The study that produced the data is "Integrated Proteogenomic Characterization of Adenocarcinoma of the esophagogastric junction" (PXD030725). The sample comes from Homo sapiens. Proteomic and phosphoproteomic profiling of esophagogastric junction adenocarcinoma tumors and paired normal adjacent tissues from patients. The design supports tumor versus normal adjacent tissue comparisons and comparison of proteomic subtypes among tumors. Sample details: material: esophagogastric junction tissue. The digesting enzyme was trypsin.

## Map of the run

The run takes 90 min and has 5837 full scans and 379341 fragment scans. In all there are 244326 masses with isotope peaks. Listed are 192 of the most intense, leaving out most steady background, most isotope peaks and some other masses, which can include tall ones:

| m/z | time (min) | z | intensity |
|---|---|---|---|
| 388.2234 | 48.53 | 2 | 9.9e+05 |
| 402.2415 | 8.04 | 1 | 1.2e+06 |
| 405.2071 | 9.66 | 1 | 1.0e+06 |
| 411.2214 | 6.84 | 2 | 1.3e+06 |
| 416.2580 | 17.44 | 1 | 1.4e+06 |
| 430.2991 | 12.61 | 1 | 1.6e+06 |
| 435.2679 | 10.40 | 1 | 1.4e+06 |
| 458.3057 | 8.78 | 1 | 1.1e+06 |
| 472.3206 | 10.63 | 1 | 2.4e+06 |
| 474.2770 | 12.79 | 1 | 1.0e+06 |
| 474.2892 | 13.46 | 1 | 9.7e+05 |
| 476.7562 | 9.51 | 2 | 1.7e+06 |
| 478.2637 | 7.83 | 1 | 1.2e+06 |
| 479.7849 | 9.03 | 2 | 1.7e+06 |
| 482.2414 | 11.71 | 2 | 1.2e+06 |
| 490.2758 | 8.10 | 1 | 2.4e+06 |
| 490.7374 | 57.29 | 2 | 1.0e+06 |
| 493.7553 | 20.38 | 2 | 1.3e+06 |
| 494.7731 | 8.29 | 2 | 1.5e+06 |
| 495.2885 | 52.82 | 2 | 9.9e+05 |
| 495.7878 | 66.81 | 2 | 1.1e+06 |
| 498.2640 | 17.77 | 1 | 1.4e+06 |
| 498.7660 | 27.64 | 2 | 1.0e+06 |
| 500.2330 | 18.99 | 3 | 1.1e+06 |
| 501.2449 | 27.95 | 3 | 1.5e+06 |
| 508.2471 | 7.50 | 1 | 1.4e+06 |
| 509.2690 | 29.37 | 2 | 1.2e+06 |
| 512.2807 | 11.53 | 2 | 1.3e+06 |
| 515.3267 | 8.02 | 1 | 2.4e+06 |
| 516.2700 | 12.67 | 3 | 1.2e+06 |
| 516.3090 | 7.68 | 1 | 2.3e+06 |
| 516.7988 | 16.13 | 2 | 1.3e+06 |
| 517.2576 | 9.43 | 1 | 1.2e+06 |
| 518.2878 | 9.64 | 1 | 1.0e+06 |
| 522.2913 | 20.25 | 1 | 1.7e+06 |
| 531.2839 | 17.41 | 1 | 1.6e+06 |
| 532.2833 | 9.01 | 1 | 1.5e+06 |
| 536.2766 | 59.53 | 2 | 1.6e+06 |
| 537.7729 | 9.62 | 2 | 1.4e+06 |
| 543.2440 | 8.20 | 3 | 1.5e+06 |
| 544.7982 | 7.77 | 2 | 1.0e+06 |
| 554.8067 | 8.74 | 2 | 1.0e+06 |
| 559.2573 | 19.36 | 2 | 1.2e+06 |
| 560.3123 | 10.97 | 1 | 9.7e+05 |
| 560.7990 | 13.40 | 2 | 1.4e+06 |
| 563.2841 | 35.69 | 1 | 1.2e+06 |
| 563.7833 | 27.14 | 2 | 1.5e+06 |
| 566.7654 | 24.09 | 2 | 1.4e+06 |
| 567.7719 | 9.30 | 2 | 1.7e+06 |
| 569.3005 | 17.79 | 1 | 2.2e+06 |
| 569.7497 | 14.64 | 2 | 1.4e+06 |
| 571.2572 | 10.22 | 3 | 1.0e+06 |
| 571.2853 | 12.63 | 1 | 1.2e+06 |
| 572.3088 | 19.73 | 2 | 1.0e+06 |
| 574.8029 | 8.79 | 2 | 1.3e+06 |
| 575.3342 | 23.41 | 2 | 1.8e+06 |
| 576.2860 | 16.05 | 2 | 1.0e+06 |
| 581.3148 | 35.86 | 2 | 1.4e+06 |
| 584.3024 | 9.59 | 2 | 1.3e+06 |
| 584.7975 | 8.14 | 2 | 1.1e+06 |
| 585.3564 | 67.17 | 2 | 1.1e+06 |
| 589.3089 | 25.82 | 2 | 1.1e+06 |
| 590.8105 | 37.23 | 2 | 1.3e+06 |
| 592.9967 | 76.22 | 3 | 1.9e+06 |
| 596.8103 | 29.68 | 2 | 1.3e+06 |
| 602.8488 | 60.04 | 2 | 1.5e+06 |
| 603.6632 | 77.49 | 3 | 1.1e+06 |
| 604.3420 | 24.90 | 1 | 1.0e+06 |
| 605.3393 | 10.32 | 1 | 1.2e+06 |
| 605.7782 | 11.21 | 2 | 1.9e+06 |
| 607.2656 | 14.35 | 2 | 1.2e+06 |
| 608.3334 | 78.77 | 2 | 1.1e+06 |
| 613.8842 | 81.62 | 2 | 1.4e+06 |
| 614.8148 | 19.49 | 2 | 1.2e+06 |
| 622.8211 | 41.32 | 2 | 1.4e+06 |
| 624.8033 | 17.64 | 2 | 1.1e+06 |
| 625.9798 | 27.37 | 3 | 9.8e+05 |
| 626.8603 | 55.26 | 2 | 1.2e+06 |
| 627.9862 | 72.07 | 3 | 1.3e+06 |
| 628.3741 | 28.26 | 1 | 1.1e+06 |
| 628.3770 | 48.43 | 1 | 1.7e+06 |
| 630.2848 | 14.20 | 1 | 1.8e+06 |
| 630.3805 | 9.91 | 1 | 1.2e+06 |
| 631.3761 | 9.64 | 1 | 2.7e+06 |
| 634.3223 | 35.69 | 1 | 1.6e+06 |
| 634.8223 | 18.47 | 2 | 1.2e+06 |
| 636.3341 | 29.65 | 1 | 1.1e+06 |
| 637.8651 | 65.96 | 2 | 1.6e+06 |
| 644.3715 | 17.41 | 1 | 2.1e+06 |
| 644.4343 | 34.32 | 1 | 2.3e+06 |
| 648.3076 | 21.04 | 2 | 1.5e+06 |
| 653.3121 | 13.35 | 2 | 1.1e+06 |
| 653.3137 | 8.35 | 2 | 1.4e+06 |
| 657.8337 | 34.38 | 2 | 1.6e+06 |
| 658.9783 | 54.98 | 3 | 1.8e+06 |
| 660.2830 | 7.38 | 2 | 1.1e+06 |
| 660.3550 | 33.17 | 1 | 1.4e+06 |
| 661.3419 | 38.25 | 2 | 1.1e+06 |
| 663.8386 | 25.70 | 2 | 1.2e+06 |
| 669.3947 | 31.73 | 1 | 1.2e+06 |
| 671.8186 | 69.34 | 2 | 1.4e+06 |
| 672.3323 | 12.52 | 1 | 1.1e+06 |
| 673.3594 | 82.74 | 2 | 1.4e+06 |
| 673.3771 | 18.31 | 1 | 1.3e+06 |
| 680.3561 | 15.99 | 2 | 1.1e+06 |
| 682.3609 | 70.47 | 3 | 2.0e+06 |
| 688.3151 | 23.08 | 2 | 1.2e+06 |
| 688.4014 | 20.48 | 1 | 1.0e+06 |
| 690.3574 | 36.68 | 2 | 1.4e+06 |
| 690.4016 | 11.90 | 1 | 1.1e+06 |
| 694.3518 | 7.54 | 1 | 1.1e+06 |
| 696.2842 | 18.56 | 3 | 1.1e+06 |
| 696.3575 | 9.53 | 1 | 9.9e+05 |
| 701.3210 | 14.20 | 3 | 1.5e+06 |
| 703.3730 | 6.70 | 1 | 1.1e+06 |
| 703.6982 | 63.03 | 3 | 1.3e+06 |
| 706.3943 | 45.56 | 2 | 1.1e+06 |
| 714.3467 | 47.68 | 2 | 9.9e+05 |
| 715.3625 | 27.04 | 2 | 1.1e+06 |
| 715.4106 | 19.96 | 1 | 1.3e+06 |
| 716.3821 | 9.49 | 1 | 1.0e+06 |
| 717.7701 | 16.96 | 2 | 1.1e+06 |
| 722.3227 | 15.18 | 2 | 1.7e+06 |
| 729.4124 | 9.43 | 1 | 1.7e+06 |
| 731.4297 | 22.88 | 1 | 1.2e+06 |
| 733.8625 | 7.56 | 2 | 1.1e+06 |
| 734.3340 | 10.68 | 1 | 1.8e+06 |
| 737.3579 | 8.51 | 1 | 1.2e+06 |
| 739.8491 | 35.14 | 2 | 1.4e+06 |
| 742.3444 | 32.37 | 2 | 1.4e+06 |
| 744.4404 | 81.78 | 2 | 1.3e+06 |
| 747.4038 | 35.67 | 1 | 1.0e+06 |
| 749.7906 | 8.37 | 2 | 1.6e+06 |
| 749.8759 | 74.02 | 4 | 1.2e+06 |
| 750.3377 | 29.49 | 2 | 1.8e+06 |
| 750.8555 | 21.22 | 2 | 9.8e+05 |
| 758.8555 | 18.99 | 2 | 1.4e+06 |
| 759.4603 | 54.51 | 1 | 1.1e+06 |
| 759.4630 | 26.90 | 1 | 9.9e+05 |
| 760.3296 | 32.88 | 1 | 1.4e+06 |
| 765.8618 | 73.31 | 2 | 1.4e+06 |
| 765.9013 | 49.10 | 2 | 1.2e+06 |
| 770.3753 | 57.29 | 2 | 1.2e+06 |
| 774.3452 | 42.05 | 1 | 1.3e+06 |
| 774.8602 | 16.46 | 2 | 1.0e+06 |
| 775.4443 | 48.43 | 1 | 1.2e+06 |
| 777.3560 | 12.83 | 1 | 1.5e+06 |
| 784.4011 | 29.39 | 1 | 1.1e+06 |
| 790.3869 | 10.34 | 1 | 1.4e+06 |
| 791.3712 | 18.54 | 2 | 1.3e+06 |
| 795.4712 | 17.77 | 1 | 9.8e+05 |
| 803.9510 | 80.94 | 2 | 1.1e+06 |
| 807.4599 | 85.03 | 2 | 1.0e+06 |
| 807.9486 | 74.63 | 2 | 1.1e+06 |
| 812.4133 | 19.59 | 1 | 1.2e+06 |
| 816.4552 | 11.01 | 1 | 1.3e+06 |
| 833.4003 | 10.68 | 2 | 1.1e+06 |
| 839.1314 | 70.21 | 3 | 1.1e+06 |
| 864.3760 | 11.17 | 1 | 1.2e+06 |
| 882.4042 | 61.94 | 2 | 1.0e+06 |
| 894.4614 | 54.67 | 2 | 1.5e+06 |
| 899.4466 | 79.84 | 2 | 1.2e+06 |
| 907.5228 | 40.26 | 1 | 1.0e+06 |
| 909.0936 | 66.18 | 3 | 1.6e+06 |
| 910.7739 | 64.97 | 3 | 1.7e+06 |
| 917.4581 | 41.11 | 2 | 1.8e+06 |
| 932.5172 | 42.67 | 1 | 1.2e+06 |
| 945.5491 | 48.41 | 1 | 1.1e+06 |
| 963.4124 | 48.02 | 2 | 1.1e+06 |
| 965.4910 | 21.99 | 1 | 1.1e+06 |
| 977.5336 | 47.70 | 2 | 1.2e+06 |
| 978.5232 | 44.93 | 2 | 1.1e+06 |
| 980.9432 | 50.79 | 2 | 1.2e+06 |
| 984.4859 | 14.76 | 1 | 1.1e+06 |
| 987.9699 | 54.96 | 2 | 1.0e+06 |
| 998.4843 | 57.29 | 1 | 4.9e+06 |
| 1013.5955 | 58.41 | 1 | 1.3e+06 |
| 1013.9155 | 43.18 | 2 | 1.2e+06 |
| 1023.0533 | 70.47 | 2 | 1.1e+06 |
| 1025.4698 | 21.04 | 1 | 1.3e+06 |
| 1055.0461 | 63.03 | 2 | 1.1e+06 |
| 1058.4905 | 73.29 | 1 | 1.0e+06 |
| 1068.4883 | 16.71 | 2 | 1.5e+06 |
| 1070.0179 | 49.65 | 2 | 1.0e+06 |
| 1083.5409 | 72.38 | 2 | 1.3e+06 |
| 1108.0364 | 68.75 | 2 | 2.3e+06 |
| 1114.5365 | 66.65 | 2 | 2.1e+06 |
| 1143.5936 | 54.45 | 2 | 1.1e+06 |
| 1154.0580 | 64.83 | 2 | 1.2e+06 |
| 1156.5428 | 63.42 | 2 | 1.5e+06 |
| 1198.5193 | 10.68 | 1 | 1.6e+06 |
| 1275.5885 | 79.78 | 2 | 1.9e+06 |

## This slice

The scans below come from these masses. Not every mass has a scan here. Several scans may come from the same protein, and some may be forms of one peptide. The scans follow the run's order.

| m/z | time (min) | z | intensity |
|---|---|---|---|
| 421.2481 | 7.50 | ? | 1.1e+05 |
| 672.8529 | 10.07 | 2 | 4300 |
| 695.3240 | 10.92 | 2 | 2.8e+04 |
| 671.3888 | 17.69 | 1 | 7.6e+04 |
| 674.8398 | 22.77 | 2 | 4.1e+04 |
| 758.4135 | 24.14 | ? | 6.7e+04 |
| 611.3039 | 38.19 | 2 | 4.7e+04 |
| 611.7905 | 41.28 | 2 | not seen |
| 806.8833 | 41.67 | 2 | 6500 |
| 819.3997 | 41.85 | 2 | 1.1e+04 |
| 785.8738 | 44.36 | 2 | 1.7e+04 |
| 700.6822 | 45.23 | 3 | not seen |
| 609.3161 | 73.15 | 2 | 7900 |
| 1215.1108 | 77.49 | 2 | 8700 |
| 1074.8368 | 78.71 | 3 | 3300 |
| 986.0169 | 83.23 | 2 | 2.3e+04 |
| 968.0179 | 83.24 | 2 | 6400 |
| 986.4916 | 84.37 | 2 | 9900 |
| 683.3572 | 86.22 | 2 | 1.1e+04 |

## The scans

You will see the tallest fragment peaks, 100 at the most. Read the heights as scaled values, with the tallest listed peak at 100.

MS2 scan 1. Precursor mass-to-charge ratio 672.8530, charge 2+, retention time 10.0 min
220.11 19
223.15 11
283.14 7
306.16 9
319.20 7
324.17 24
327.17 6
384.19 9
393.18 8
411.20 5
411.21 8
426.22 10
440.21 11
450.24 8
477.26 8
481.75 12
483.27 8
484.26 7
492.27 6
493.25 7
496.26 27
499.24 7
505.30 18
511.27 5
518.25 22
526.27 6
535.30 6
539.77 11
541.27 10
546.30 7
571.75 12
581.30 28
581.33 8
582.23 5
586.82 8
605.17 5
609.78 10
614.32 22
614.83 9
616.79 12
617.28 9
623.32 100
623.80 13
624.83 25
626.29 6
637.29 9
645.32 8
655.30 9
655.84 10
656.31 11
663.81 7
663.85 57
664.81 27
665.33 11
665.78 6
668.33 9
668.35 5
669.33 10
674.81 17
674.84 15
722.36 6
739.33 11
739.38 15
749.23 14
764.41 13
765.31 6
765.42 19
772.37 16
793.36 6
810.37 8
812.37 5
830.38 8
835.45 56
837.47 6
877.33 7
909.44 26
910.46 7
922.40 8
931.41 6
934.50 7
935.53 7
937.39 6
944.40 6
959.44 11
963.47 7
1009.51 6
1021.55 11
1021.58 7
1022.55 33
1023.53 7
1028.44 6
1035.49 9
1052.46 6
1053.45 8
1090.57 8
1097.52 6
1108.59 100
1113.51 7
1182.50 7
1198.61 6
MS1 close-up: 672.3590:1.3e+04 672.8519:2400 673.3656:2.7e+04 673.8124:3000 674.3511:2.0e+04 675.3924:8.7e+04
First choice: VHSSVASATSVATK (high)
Fragment annotation: 306.16: b3-H2O, 319.20: y3, 324.17: b3, 393.18: b4-H2O, 411.20: b4, 492.27: b5-H2O, 505.30: y5, 511.27: y11 2+, 581.30: b6, 614.32: y13-H2O 2+, 623.32: y13 2+, 663.85: p-H2O 2+, 668.33: b7, 739.38: b8, 764.41: y8, 835.45: y9, 909.44: b10-H2O, 1021.55: y11, 1090.57: y12-H2O, 1108.59: y12, 1198.61: b13

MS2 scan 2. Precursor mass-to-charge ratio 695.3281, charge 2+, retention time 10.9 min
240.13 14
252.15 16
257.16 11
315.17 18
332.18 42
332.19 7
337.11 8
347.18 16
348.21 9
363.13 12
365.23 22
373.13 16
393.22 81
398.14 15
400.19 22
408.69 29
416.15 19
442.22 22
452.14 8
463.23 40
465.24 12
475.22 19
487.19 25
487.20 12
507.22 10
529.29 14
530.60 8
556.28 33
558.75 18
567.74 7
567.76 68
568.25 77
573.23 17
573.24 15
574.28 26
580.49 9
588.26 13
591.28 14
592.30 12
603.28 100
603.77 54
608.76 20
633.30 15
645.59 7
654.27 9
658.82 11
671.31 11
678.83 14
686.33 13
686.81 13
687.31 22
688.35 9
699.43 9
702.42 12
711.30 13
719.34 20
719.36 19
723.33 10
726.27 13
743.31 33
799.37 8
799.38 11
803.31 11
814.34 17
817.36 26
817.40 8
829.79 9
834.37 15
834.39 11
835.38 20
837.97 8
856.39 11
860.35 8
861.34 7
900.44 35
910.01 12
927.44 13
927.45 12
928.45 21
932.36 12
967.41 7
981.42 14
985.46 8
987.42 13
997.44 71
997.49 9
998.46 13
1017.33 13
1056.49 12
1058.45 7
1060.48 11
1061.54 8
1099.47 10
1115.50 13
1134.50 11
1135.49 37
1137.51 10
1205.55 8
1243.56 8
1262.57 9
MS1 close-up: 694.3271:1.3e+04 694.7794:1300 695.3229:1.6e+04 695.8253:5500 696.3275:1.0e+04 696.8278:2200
First choice: AIAHYDQQMGQK (high)
Fragment annotation: 315.17: y3-NH3, 332.19: y3, 393.22: b4, 400.19: b7 2+, 408.69: y7-H2O 2+, 416.15: int HYD, 463.23: y4, 487.19: int AHYD, 556.28: b5, 558.75: y9-H2O 2+, 567.76: y9 2+, 591.28: y5, 603.28: y10 2+, 671.31: b6, 686.33: p-H2O 2+, 686.81: p-NH3 2+, 687.31: p-NH3 2+ isotope, 719.36: y6, 799.37: b7, 817.36: y7-NH3, 834.37: y7, 927.44: b8, 997.44: y8, 1058.45: b9, 1115.50: b10, 1134.50: y9, 1205.55: y10, 1243.56: b11

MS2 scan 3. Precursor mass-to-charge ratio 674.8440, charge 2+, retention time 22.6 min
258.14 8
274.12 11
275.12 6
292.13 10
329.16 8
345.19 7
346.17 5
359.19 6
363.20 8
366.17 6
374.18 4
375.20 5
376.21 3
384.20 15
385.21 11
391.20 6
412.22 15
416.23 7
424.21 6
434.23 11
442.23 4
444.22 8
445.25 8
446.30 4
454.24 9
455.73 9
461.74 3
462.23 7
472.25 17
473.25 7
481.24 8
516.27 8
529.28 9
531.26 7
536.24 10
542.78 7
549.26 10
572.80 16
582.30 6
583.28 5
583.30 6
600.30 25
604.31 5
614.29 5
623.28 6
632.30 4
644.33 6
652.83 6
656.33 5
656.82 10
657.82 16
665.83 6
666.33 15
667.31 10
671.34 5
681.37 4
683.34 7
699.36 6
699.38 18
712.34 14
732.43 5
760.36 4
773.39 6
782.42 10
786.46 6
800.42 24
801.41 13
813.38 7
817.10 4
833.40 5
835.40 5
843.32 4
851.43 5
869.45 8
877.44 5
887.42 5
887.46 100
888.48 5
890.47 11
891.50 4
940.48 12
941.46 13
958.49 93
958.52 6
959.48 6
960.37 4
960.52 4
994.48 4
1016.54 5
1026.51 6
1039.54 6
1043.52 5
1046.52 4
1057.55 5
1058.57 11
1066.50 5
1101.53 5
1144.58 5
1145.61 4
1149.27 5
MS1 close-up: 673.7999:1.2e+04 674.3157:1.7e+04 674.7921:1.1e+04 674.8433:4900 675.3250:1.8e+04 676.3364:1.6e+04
First choice: GFSVASTVQSHTK (high)
Fragment annotation: 258.14: int SVA, 274.12: b3-H2O, 292.13: b3, 363.20: a4, 385.21: y3, 391.20: b4, 444.22: b5-H2O, 454.24: y4-H2O, 462.23: b5, 472.25: y4, 529.28: y10 2+, 531.26: b6-H2O, 549.26: b6, 572.80: y11 2+, 582.30: y5-H2O, 583.28: y5-NH3, 600.30: y5, 632.30: b7-H2O, 665.83: p-H2O 2+, 666.33: p-NH3 2+, 681.37: y6-H2O, 699.38: y6, 782.42: y7-H2O, 800.42: y7, 869.45: y8-H2O, 877.44: b9, 887.46: y8, 940.48: y9-H2O, 941.46: y9-NH3, 958.49: y9, 1039.54: y10-H2O, 1057.55: y10, 1101.53: b11, 1144.58: y11

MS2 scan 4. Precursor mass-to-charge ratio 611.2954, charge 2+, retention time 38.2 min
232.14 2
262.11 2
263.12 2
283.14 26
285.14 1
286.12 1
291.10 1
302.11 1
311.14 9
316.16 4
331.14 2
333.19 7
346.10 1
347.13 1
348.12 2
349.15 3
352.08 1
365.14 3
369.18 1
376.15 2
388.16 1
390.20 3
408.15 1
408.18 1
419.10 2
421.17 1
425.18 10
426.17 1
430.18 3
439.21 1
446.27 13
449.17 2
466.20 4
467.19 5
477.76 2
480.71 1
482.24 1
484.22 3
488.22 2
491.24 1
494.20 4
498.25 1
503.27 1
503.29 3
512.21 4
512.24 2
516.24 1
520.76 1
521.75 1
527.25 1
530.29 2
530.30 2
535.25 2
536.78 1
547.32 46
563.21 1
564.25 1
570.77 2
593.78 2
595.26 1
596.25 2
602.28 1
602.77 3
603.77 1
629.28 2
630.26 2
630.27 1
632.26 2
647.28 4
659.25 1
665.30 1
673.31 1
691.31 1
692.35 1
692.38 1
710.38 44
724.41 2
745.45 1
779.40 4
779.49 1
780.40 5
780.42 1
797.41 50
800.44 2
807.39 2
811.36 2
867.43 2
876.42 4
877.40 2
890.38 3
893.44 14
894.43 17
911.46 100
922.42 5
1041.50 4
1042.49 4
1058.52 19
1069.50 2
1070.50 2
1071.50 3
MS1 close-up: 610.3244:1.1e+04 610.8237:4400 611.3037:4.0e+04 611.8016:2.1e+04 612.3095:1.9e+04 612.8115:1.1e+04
First choice: YFNSYTLTGR (high)
Fragment annotation: 232.14: y2, 283.14: a2, 311.14: b2, 316.16: y3-NH3, 333.19: y3, 390.20: y7-H2O 2+, 408.15: b3-NH3, 425.18: b3, 446.27: y4, 494.20: b4-H2O, 512.21: b4, 520.76: y9-H2O 2+, 530.29: y5-NH3, 547.32: y5, 602.28: p-H2O 2+, 602.77: p-NH3 2+, 692.38: y6-H2O, 710.38: y6, 779.40: y7-H2O, 797.41: y7, 893.44: y8-H2O, 894.43: y8-NH3, 911.46: y8, 1041.50: y9-NH3, 1042.49: y9-NH3 isotope, 1058.52: y9

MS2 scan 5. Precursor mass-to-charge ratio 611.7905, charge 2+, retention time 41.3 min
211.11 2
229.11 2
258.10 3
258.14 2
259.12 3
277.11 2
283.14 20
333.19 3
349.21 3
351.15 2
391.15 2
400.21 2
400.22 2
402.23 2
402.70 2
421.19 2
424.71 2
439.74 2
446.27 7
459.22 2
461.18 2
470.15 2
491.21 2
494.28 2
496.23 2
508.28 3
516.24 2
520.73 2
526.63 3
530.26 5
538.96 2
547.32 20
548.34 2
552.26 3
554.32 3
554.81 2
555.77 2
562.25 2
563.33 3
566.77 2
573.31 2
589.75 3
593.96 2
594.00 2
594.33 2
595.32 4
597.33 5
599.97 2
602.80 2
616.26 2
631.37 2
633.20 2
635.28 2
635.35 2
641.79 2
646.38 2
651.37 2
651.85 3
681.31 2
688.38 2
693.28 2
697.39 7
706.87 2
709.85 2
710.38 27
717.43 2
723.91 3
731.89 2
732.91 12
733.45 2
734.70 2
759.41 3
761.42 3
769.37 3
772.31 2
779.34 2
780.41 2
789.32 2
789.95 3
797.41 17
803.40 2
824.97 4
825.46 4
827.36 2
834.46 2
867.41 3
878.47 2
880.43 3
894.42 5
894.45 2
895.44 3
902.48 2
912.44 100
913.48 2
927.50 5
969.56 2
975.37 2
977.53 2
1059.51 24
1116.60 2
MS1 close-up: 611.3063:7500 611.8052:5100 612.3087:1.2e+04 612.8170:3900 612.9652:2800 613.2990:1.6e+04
Relative to scan 4, the neutral mass is about 0.99 Da heavier. Shared peaks include that scan's y3, y4, y5, y6 and y7. Shifted by that mass: that scan's y8 to 912.44, y9 to 1059.51.
First choice: YFN(deam)SYTLTGR (high)
Fragment annotation: 283.14: a2, 333.19: y3, 446.27: y4, 530.26: y9 2+, 547.32: y5, 710.38: y6, 797.41: y7, 894.42: y8-H2O, 912.44: y8, 1059.51: y9

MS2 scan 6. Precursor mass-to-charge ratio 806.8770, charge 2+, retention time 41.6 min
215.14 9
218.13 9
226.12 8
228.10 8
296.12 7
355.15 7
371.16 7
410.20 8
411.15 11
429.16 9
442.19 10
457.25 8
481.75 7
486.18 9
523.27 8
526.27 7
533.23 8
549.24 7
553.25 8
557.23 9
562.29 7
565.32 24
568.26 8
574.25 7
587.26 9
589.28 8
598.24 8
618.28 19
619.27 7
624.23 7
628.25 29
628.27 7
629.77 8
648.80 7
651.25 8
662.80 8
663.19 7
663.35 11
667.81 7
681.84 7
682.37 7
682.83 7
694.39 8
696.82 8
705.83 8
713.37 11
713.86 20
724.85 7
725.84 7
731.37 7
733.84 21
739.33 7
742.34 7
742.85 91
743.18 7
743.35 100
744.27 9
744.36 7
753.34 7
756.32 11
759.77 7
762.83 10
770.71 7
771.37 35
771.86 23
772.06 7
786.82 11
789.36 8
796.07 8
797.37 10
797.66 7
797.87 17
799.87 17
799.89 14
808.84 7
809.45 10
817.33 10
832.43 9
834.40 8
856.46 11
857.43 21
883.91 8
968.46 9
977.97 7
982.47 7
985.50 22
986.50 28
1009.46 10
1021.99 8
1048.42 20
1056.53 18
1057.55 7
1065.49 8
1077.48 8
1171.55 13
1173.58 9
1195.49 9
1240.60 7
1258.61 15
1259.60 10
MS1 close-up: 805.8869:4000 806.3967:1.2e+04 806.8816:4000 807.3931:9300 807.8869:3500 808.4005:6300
First choice: AGPESDAQYQ(deam)FTGIK (fairly high)
Fragment annotation: 371.16: int GPES, 429.16: int PESD, 442.19: b5, 557.23: b6, 628.25: b7, 694.39: y6, 733.84: y13-H2O 2+, 742.85: y13 2+, 743.35: y13 2+ isotope, 756.32: b8, 771.37: y14 2+, 797.87: p-H2O 2+, 857.43: y7, 968.46: y8-NH3, 985.50: y8, 1048.42: b10, 1056.53: y9, 1171.55: y10, 1195.49: b11, 1240.60: y11-H2O, 1258.61: y11

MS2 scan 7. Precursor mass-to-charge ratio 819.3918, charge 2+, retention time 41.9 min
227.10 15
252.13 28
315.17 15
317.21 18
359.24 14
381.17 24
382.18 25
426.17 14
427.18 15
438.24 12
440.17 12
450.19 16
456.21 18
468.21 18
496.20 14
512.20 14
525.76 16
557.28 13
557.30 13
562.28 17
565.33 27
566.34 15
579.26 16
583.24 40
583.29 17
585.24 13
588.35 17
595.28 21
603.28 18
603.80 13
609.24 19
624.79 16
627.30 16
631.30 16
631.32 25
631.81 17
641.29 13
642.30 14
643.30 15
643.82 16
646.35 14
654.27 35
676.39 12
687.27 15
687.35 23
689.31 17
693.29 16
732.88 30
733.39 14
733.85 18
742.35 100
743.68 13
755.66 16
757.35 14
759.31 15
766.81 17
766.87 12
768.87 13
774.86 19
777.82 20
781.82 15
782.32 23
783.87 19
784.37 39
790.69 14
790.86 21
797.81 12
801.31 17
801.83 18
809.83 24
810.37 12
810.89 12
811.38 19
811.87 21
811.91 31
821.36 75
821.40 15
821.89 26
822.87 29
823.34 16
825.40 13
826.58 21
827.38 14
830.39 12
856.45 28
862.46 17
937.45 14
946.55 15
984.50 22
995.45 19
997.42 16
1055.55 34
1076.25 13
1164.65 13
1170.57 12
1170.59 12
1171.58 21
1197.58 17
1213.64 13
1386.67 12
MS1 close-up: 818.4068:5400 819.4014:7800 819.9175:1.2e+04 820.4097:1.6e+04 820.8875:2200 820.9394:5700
First choice: (+26)-AGPESDAQYQFTGIK (fairly high)
Fragment annotation: 252.13: b3, 317.21: y3, 381.17: b4, 450.19: b5-H2O, 468.21: b5, 565.33: y5, 583.24: b6, 654.27: b7, 733.85: y13-NH3 2+, 742.35: y13 2+, 782.32: b8, 810.37: p-H2O 2+, 810.89: p-NH3 2+, 856.45: y7, 984.50: y8, 1055.55: y9, 1170.59: y10, 1386.67: y12

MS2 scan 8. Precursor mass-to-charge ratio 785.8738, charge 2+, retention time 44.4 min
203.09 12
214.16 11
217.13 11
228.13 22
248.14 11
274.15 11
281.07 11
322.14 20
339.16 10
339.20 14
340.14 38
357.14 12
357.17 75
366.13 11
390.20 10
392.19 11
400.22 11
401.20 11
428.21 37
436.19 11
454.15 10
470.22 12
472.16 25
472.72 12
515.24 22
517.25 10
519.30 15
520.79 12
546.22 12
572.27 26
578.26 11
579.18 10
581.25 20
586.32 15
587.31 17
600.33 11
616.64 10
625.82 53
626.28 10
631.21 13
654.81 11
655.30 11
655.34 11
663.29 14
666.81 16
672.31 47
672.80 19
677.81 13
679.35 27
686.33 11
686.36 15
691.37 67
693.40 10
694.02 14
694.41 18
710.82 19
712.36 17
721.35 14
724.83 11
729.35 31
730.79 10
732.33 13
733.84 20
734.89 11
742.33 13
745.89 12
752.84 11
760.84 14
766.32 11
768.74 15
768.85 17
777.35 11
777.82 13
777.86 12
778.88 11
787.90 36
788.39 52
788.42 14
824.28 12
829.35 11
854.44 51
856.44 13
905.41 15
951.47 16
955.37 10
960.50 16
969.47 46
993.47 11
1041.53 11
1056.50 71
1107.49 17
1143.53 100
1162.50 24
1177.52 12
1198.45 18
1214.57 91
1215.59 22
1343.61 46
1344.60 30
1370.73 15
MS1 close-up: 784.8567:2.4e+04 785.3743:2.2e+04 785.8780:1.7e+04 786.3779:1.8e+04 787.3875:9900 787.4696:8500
First choice: NLEASSDYC(cam)SALLK (high)
Fragment annotation: 228.13: b2, 339.16: b3-H2O, 340.14: b3-NH3, 357.17: b3, 400.22: a4, 401.20: int LEAS, 428.21: b4, 515.24: b5, 572.27: y10 2+, 672.31: y12 2+, 691.37: y6, 777.35: p-NH3 2+, 777.86: p-NH3 2+ isotope, 854.44: y7, 951.47: y8-H2O, 969.47: y8, 1056.50: y9, 1143.53: y10, 1198.45: b11, 1214.57: y11, 1343.61: y12

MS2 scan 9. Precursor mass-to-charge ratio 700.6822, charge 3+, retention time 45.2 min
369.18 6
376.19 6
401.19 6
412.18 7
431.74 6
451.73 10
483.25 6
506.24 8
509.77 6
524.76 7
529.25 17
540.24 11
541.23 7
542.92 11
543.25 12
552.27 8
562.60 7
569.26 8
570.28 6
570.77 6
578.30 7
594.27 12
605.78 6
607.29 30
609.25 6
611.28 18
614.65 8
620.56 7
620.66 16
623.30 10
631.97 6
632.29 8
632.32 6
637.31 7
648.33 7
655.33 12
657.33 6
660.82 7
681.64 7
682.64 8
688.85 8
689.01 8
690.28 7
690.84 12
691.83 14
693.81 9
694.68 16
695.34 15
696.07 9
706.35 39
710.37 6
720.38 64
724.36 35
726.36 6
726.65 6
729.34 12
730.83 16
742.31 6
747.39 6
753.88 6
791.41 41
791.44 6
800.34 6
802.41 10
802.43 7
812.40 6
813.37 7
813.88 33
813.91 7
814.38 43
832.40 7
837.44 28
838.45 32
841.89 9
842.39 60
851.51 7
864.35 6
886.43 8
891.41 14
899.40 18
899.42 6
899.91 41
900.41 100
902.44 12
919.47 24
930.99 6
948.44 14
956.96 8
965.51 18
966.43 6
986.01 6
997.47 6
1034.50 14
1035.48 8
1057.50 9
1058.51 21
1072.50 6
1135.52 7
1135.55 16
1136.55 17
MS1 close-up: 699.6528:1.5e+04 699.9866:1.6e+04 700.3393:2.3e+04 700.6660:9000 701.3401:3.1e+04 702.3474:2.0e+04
First choice: ESVSHAILQTDQALTETEK (high)
Fragment annotation: 451.73: y8-NH3 2+, 483.25: b9 2+, 506.24: y4, 524.76: b10-H2O 2+, 540.24: b5, 607.29: y5, 611.28: b6, 623.30: y11-H2O 2+, 632.32: y11 2+, 655.33: b12 2+, 688.85: y12 2+, 690.84: b13 2+, 694.68: p-H2O 3+, 706.35: b7-H2O, 720.38: y6, 724.36: b7, 747.39: b14 2+, 791.41: y7, 837.44: b8, 902.44: y8-NH3, 919.47: y8, 965.51: b9, 986.01: y18 2+, 1034.50: y9, 1135.55: y10, 1136.55: y10 isotope

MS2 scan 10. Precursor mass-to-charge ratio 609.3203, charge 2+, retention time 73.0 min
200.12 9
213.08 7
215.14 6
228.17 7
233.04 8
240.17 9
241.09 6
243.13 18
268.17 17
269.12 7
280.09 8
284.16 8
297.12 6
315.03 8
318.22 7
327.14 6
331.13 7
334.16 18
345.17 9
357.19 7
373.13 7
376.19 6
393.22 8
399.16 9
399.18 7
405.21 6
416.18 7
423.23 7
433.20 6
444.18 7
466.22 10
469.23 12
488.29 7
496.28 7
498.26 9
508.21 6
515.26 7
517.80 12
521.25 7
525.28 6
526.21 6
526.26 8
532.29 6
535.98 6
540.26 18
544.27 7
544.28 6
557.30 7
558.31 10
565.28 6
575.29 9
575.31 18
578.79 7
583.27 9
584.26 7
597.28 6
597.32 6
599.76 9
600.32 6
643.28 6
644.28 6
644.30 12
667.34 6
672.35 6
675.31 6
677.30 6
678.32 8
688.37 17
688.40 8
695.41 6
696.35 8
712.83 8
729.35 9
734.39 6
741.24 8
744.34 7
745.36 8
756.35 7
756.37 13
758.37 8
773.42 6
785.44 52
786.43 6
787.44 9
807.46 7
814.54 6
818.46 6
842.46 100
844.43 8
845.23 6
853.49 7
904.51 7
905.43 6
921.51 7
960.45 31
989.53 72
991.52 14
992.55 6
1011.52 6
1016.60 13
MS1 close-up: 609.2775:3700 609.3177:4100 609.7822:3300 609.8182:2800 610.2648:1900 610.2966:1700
First choice: DIFGPLEEAVK (high)
Fragment annotation: 228.17: y2-H2O, 268.17: int GPL, 376.19: b3, 393.22: y7 2+, 405.21: a4, 433.20: b4, 469.23: int PLEE, 540.26: int PLEEA, 557.30: y5-H2O, 575.31: y5, 600.32: p-H2O 2+, 688.40: y6, 785.44: y7, 842.46: y8, 989.53: y9

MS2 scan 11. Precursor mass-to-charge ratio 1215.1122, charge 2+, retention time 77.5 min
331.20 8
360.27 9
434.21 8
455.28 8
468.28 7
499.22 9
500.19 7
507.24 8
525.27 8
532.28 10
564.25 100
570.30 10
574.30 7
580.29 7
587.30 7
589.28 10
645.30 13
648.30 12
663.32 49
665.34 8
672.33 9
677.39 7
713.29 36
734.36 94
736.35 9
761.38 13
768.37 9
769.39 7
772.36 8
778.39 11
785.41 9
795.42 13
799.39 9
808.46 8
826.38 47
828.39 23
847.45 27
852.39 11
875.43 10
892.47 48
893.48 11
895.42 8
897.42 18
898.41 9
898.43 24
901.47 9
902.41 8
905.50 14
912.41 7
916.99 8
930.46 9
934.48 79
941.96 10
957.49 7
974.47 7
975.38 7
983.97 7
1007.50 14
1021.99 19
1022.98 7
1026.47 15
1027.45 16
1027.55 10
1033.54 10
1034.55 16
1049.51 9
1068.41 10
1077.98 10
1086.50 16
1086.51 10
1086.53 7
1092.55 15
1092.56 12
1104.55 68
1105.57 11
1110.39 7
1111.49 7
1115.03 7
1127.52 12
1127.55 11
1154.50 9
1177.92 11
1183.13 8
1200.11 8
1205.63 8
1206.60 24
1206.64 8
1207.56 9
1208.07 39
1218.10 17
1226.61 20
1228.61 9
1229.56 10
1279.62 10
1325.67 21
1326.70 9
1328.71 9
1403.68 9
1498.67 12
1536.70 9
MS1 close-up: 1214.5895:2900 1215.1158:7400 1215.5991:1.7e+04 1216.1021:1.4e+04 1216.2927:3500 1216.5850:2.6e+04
First choice: M(ox)VEPIQGEAGVVVPDPGYLMGVR (fairly high)
Fragment annotation: 331.20: y3, 778.39: y7-NH3, 795.42: y7, 875.43: y8-NH3, 892.47: y8, 1007.50: y9, 1086.53: y10-H2O, 1104.55: y10, 1127.55: b11, 1206.60: p-NH3 2+, 1226.61: b12, 1325.67: b13

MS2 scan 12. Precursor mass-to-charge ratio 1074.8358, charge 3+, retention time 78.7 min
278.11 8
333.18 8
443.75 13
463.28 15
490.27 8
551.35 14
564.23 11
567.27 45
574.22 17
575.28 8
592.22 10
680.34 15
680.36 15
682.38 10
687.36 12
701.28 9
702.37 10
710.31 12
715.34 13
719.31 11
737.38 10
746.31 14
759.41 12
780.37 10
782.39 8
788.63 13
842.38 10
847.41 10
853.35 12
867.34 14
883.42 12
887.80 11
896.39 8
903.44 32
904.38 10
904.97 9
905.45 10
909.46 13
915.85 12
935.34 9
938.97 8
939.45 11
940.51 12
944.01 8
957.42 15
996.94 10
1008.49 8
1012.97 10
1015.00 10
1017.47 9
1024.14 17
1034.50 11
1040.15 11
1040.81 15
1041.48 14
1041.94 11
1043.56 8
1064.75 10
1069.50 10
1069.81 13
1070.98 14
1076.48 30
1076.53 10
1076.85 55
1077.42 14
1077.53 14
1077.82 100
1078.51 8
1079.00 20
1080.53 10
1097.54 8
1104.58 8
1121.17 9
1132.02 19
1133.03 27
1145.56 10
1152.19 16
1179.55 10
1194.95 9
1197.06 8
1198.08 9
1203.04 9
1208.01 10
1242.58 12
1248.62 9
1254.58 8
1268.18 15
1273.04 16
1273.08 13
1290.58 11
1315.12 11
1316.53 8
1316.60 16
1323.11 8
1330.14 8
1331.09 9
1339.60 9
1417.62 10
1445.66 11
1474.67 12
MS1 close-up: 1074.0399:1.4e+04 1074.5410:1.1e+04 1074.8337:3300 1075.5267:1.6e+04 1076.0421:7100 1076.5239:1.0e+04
First choice: KPVIAAVN(deam)GYAFGGGC(cam)ELAMM(ox)C(cam)DIIYAGEK (very low) or KPVIAAVN(deam)GYAFGGGC(cam)ELAM(ox)MC(cam)DIIYAGEK (very low)
Positional isomers that this scan does not fully resolve.
Fragment annotation (first sequence): 333.18: y3, 567.27: y5, 680.36: y6, 702.37: b15 2+, 782.39: b16 2+, 903.44: b18 2+, 938.97: b19 2+, 1069.50: b21-NH3 2+, 1417.62: y12, 1445.66: b27 2+

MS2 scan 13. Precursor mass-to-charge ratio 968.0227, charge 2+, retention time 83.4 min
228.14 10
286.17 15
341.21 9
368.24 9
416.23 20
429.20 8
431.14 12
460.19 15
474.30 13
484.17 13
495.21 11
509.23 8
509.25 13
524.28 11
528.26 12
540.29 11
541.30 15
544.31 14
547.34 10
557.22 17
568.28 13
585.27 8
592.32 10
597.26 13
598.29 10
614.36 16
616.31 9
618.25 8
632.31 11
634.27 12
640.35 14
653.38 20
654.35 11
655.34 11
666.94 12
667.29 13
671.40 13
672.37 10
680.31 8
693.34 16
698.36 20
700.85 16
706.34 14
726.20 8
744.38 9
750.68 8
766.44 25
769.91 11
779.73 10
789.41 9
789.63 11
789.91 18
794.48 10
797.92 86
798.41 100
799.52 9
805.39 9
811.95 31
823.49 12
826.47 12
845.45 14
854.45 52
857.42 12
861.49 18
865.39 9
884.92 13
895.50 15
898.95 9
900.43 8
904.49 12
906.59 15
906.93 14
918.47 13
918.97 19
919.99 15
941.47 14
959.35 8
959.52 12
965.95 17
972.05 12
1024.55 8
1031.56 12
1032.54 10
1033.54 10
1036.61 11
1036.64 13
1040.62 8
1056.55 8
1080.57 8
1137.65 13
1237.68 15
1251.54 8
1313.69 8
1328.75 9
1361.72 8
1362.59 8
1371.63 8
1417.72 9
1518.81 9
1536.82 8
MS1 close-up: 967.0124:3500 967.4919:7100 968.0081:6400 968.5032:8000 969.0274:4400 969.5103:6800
First choice: VQLPMETLQELLDLHR (fairly high)
Fragment annotation: 228.14: b2, 341.21: b3, 540.29: y4, 653.38: y5, 698.36: b6, 789.41: y13-NH3 2+, 797.92: y13 2+, 798.41: y13 2+ isotope, 845.45: y14-H2O 2+, 854.45: y14 2+, 895.50: y7, 918.47: y15 2+, 918.97: y15 2+ isotope, 959.52: p-NH3 2+, 1237.68: y10

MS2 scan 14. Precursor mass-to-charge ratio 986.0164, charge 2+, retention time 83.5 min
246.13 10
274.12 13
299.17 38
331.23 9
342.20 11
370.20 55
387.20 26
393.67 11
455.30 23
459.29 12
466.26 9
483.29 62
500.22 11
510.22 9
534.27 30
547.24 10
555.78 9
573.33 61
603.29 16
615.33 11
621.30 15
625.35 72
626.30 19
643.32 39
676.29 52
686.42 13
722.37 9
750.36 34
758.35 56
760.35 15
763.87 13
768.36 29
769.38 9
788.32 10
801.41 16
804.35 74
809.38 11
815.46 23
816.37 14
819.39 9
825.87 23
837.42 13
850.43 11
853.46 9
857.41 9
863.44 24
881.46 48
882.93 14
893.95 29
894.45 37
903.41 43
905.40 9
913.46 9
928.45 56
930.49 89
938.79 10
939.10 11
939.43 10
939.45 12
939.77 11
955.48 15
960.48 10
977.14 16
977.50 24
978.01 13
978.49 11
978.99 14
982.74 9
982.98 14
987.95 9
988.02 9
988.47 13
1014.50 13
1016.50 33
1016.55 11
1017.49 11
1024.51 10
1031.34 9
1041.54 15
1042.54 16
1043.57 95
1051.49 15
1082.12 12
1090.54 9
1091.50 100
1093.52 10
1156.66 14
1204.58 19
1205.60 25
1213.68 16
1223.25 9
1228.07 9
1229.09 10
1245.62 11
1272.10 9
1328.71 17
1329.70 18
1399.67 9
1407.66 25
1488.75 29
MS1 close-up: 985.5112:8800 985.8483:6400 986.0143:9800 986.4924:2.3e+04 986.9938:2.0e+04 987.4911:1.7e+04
First choice: ALNALC(cam)DGLIDELNQALK (high)
Fragment annotation: 299.17: b3, 331.23: y3, 342.20: int LID, 370.20: b4, 455.30: a5, 459.29: y4, 466.26: b5-NH3, 483.29: b5, 573.33: y5, 615.33: a6, 626.30: b6-NH3, 643.32: b6, 686.42: y6, 758.35: b7, 801.41: y14 2+, 815.46: y7, 893.95: y16 2+, 894.45: y16 2+ isotope, 913.46: y8-NH3, 928.45: b9, 930.49: y8, 977.50: p-NH3 2+, 1024.51: b10-NH3, 1041.54: b10, 1042.54: b10 isotope, 1043.57: y9, 1156.66: y10, 1213.68: y11, 1328.71: y12, 1488.75: y13

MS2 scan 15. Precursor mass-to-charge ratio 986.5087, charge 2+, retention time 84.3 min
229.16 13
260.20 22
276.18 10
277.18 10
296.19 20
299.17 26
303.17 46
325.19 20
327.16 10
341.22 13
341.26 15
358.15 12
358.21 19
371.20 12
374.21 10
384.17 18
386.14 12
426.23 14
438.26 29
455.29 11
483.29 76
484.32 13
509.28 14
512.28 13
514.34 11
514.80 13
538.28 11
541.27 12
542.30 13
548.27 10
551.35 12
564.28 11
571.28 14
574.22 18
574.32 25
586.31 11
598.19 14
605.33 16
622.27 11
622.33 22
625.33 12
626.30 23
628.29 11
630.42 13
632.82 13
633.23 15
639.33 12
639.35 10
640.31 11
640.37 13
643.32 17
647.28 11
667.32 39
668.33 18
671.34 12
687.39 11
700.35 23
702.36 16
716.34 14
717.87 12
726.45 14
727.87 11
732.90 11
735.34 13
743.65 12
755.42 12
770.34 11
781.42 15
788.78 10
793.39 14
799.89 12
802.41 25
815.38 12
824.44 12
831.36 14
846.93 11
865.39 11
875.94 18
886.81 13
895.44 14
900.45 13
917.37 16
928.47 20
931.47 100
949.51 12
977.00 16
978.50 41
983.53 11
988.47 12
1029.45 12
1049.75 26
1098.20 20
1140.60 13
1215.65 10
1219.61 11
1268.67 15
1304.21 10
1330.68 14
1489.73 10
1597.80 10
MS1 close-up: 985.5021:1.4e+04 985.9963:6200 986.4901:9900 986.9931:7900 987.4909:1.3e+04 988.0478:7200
First choice: not identified

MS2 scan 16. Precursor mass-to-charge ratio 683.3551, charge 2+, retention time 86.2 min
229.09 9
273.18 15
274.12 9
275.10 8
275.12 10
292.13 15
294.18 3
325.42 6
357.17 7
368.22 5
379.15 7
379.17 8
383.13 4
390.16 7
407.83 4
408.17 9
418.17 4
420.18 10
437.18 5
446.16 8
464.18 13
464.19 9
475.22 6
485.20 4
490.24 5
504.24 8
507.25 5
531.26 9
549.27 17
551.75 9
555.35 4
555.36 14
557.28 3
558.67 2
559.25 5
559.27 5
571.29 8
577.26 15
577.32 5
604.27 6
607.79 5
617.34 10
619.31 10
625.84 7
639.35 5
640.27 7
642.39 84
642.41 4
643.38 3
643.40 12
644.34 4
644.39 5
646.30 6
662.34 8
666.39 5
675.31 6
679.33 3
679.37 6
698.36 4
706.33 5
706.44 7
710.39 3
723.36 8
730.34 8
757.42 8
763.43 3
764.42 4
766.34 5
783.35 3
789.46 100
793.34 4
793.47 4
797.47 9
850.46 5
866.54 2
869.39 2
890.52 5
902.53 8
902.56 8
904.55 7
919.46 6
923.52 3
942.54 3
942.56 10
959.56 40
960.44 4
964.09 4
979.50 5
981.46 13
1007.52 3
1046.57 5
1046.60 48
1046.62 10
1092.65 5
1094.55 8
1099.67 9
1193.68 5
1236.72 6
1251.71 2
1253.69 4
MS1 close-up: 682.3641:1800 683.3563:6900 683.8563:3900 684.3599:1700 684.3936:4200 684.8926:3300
First choice: unknown

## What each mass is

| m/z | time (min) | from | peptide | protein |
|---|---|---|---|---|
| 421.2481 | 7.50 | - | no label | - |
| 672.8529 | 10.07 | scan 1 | VHSSVASATSVATK | OAT |
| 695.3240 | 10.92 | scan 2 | AIAHYDQQMGQK | GBP5 (or a close relative) |
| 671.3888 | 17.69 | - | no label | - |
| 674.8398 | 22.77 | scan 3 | GFSVASTVQSHTK | GBP5 |
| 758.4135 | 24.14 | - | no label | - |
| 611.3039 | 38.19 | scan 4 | YFNSYTLTGR | ATP5MK |
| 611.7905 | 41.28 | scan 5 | YFN(deam)SYTLTGR | ATP5MK |
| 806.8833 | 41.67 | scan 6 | AGPESDAQYQ(deam)FTGIK | ATP5MK |
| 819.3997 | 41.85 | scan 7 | (+26)-AGPESDAQYQFTGIK | ATP5MK |
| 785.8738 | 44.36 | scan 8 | NLEASSDYC(cam)SALLK | GBP5 |
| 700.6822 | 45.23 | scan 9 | ESVSHAILQTDQALTETEK | GBP5 |
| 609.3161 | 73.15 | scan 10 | DIFGPLEEAVK | GBP5 |
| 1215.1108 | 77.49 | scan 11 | M(ox)VEPIQGEAGVVVPDPGYLMGVR | OAT |
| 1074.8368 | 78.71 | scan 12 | KPVIAAVN(deam)GYAFGGGC(cam)ELAMM(ox)C(cam)DIIYAGEK (only a guess) | ECHS1, if the peptide is right |
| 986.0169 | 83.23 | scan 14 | ALNALC(cam)DGLIDELNQALK | ECHS1 |
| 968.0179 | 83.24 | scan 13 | VQLPMETLQELLDLHR | GBP5 |
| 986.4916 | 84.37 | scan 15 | no label | - |
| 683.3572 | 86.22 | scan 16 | no label | - |

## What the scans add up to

- Scans 1 and 11: 2 peptides of Ornithine aminotransferase, mitochondrial (OAT, P04181). These scans cover residues 18-31 and 228-250 of its 439 residues.
- Scans 2, 3, 8, 9, 10 and 13: 6 peptides of Guanylate-binding protein 5 (GBP5, Q96PP8). These scans cover residues 64-76, 329-356, 397-421 and 467-485 of its 586 residues. 1 of the peptides could also come from a close relative.
- Scans 4, 5, 6 and 7: 2 peptides of ATP synthase F(0) complex subunit k, mitochondrial (ATP5MK, Q96IX5). These scans cover residues 2-16 and 18-27 of its 58 residues.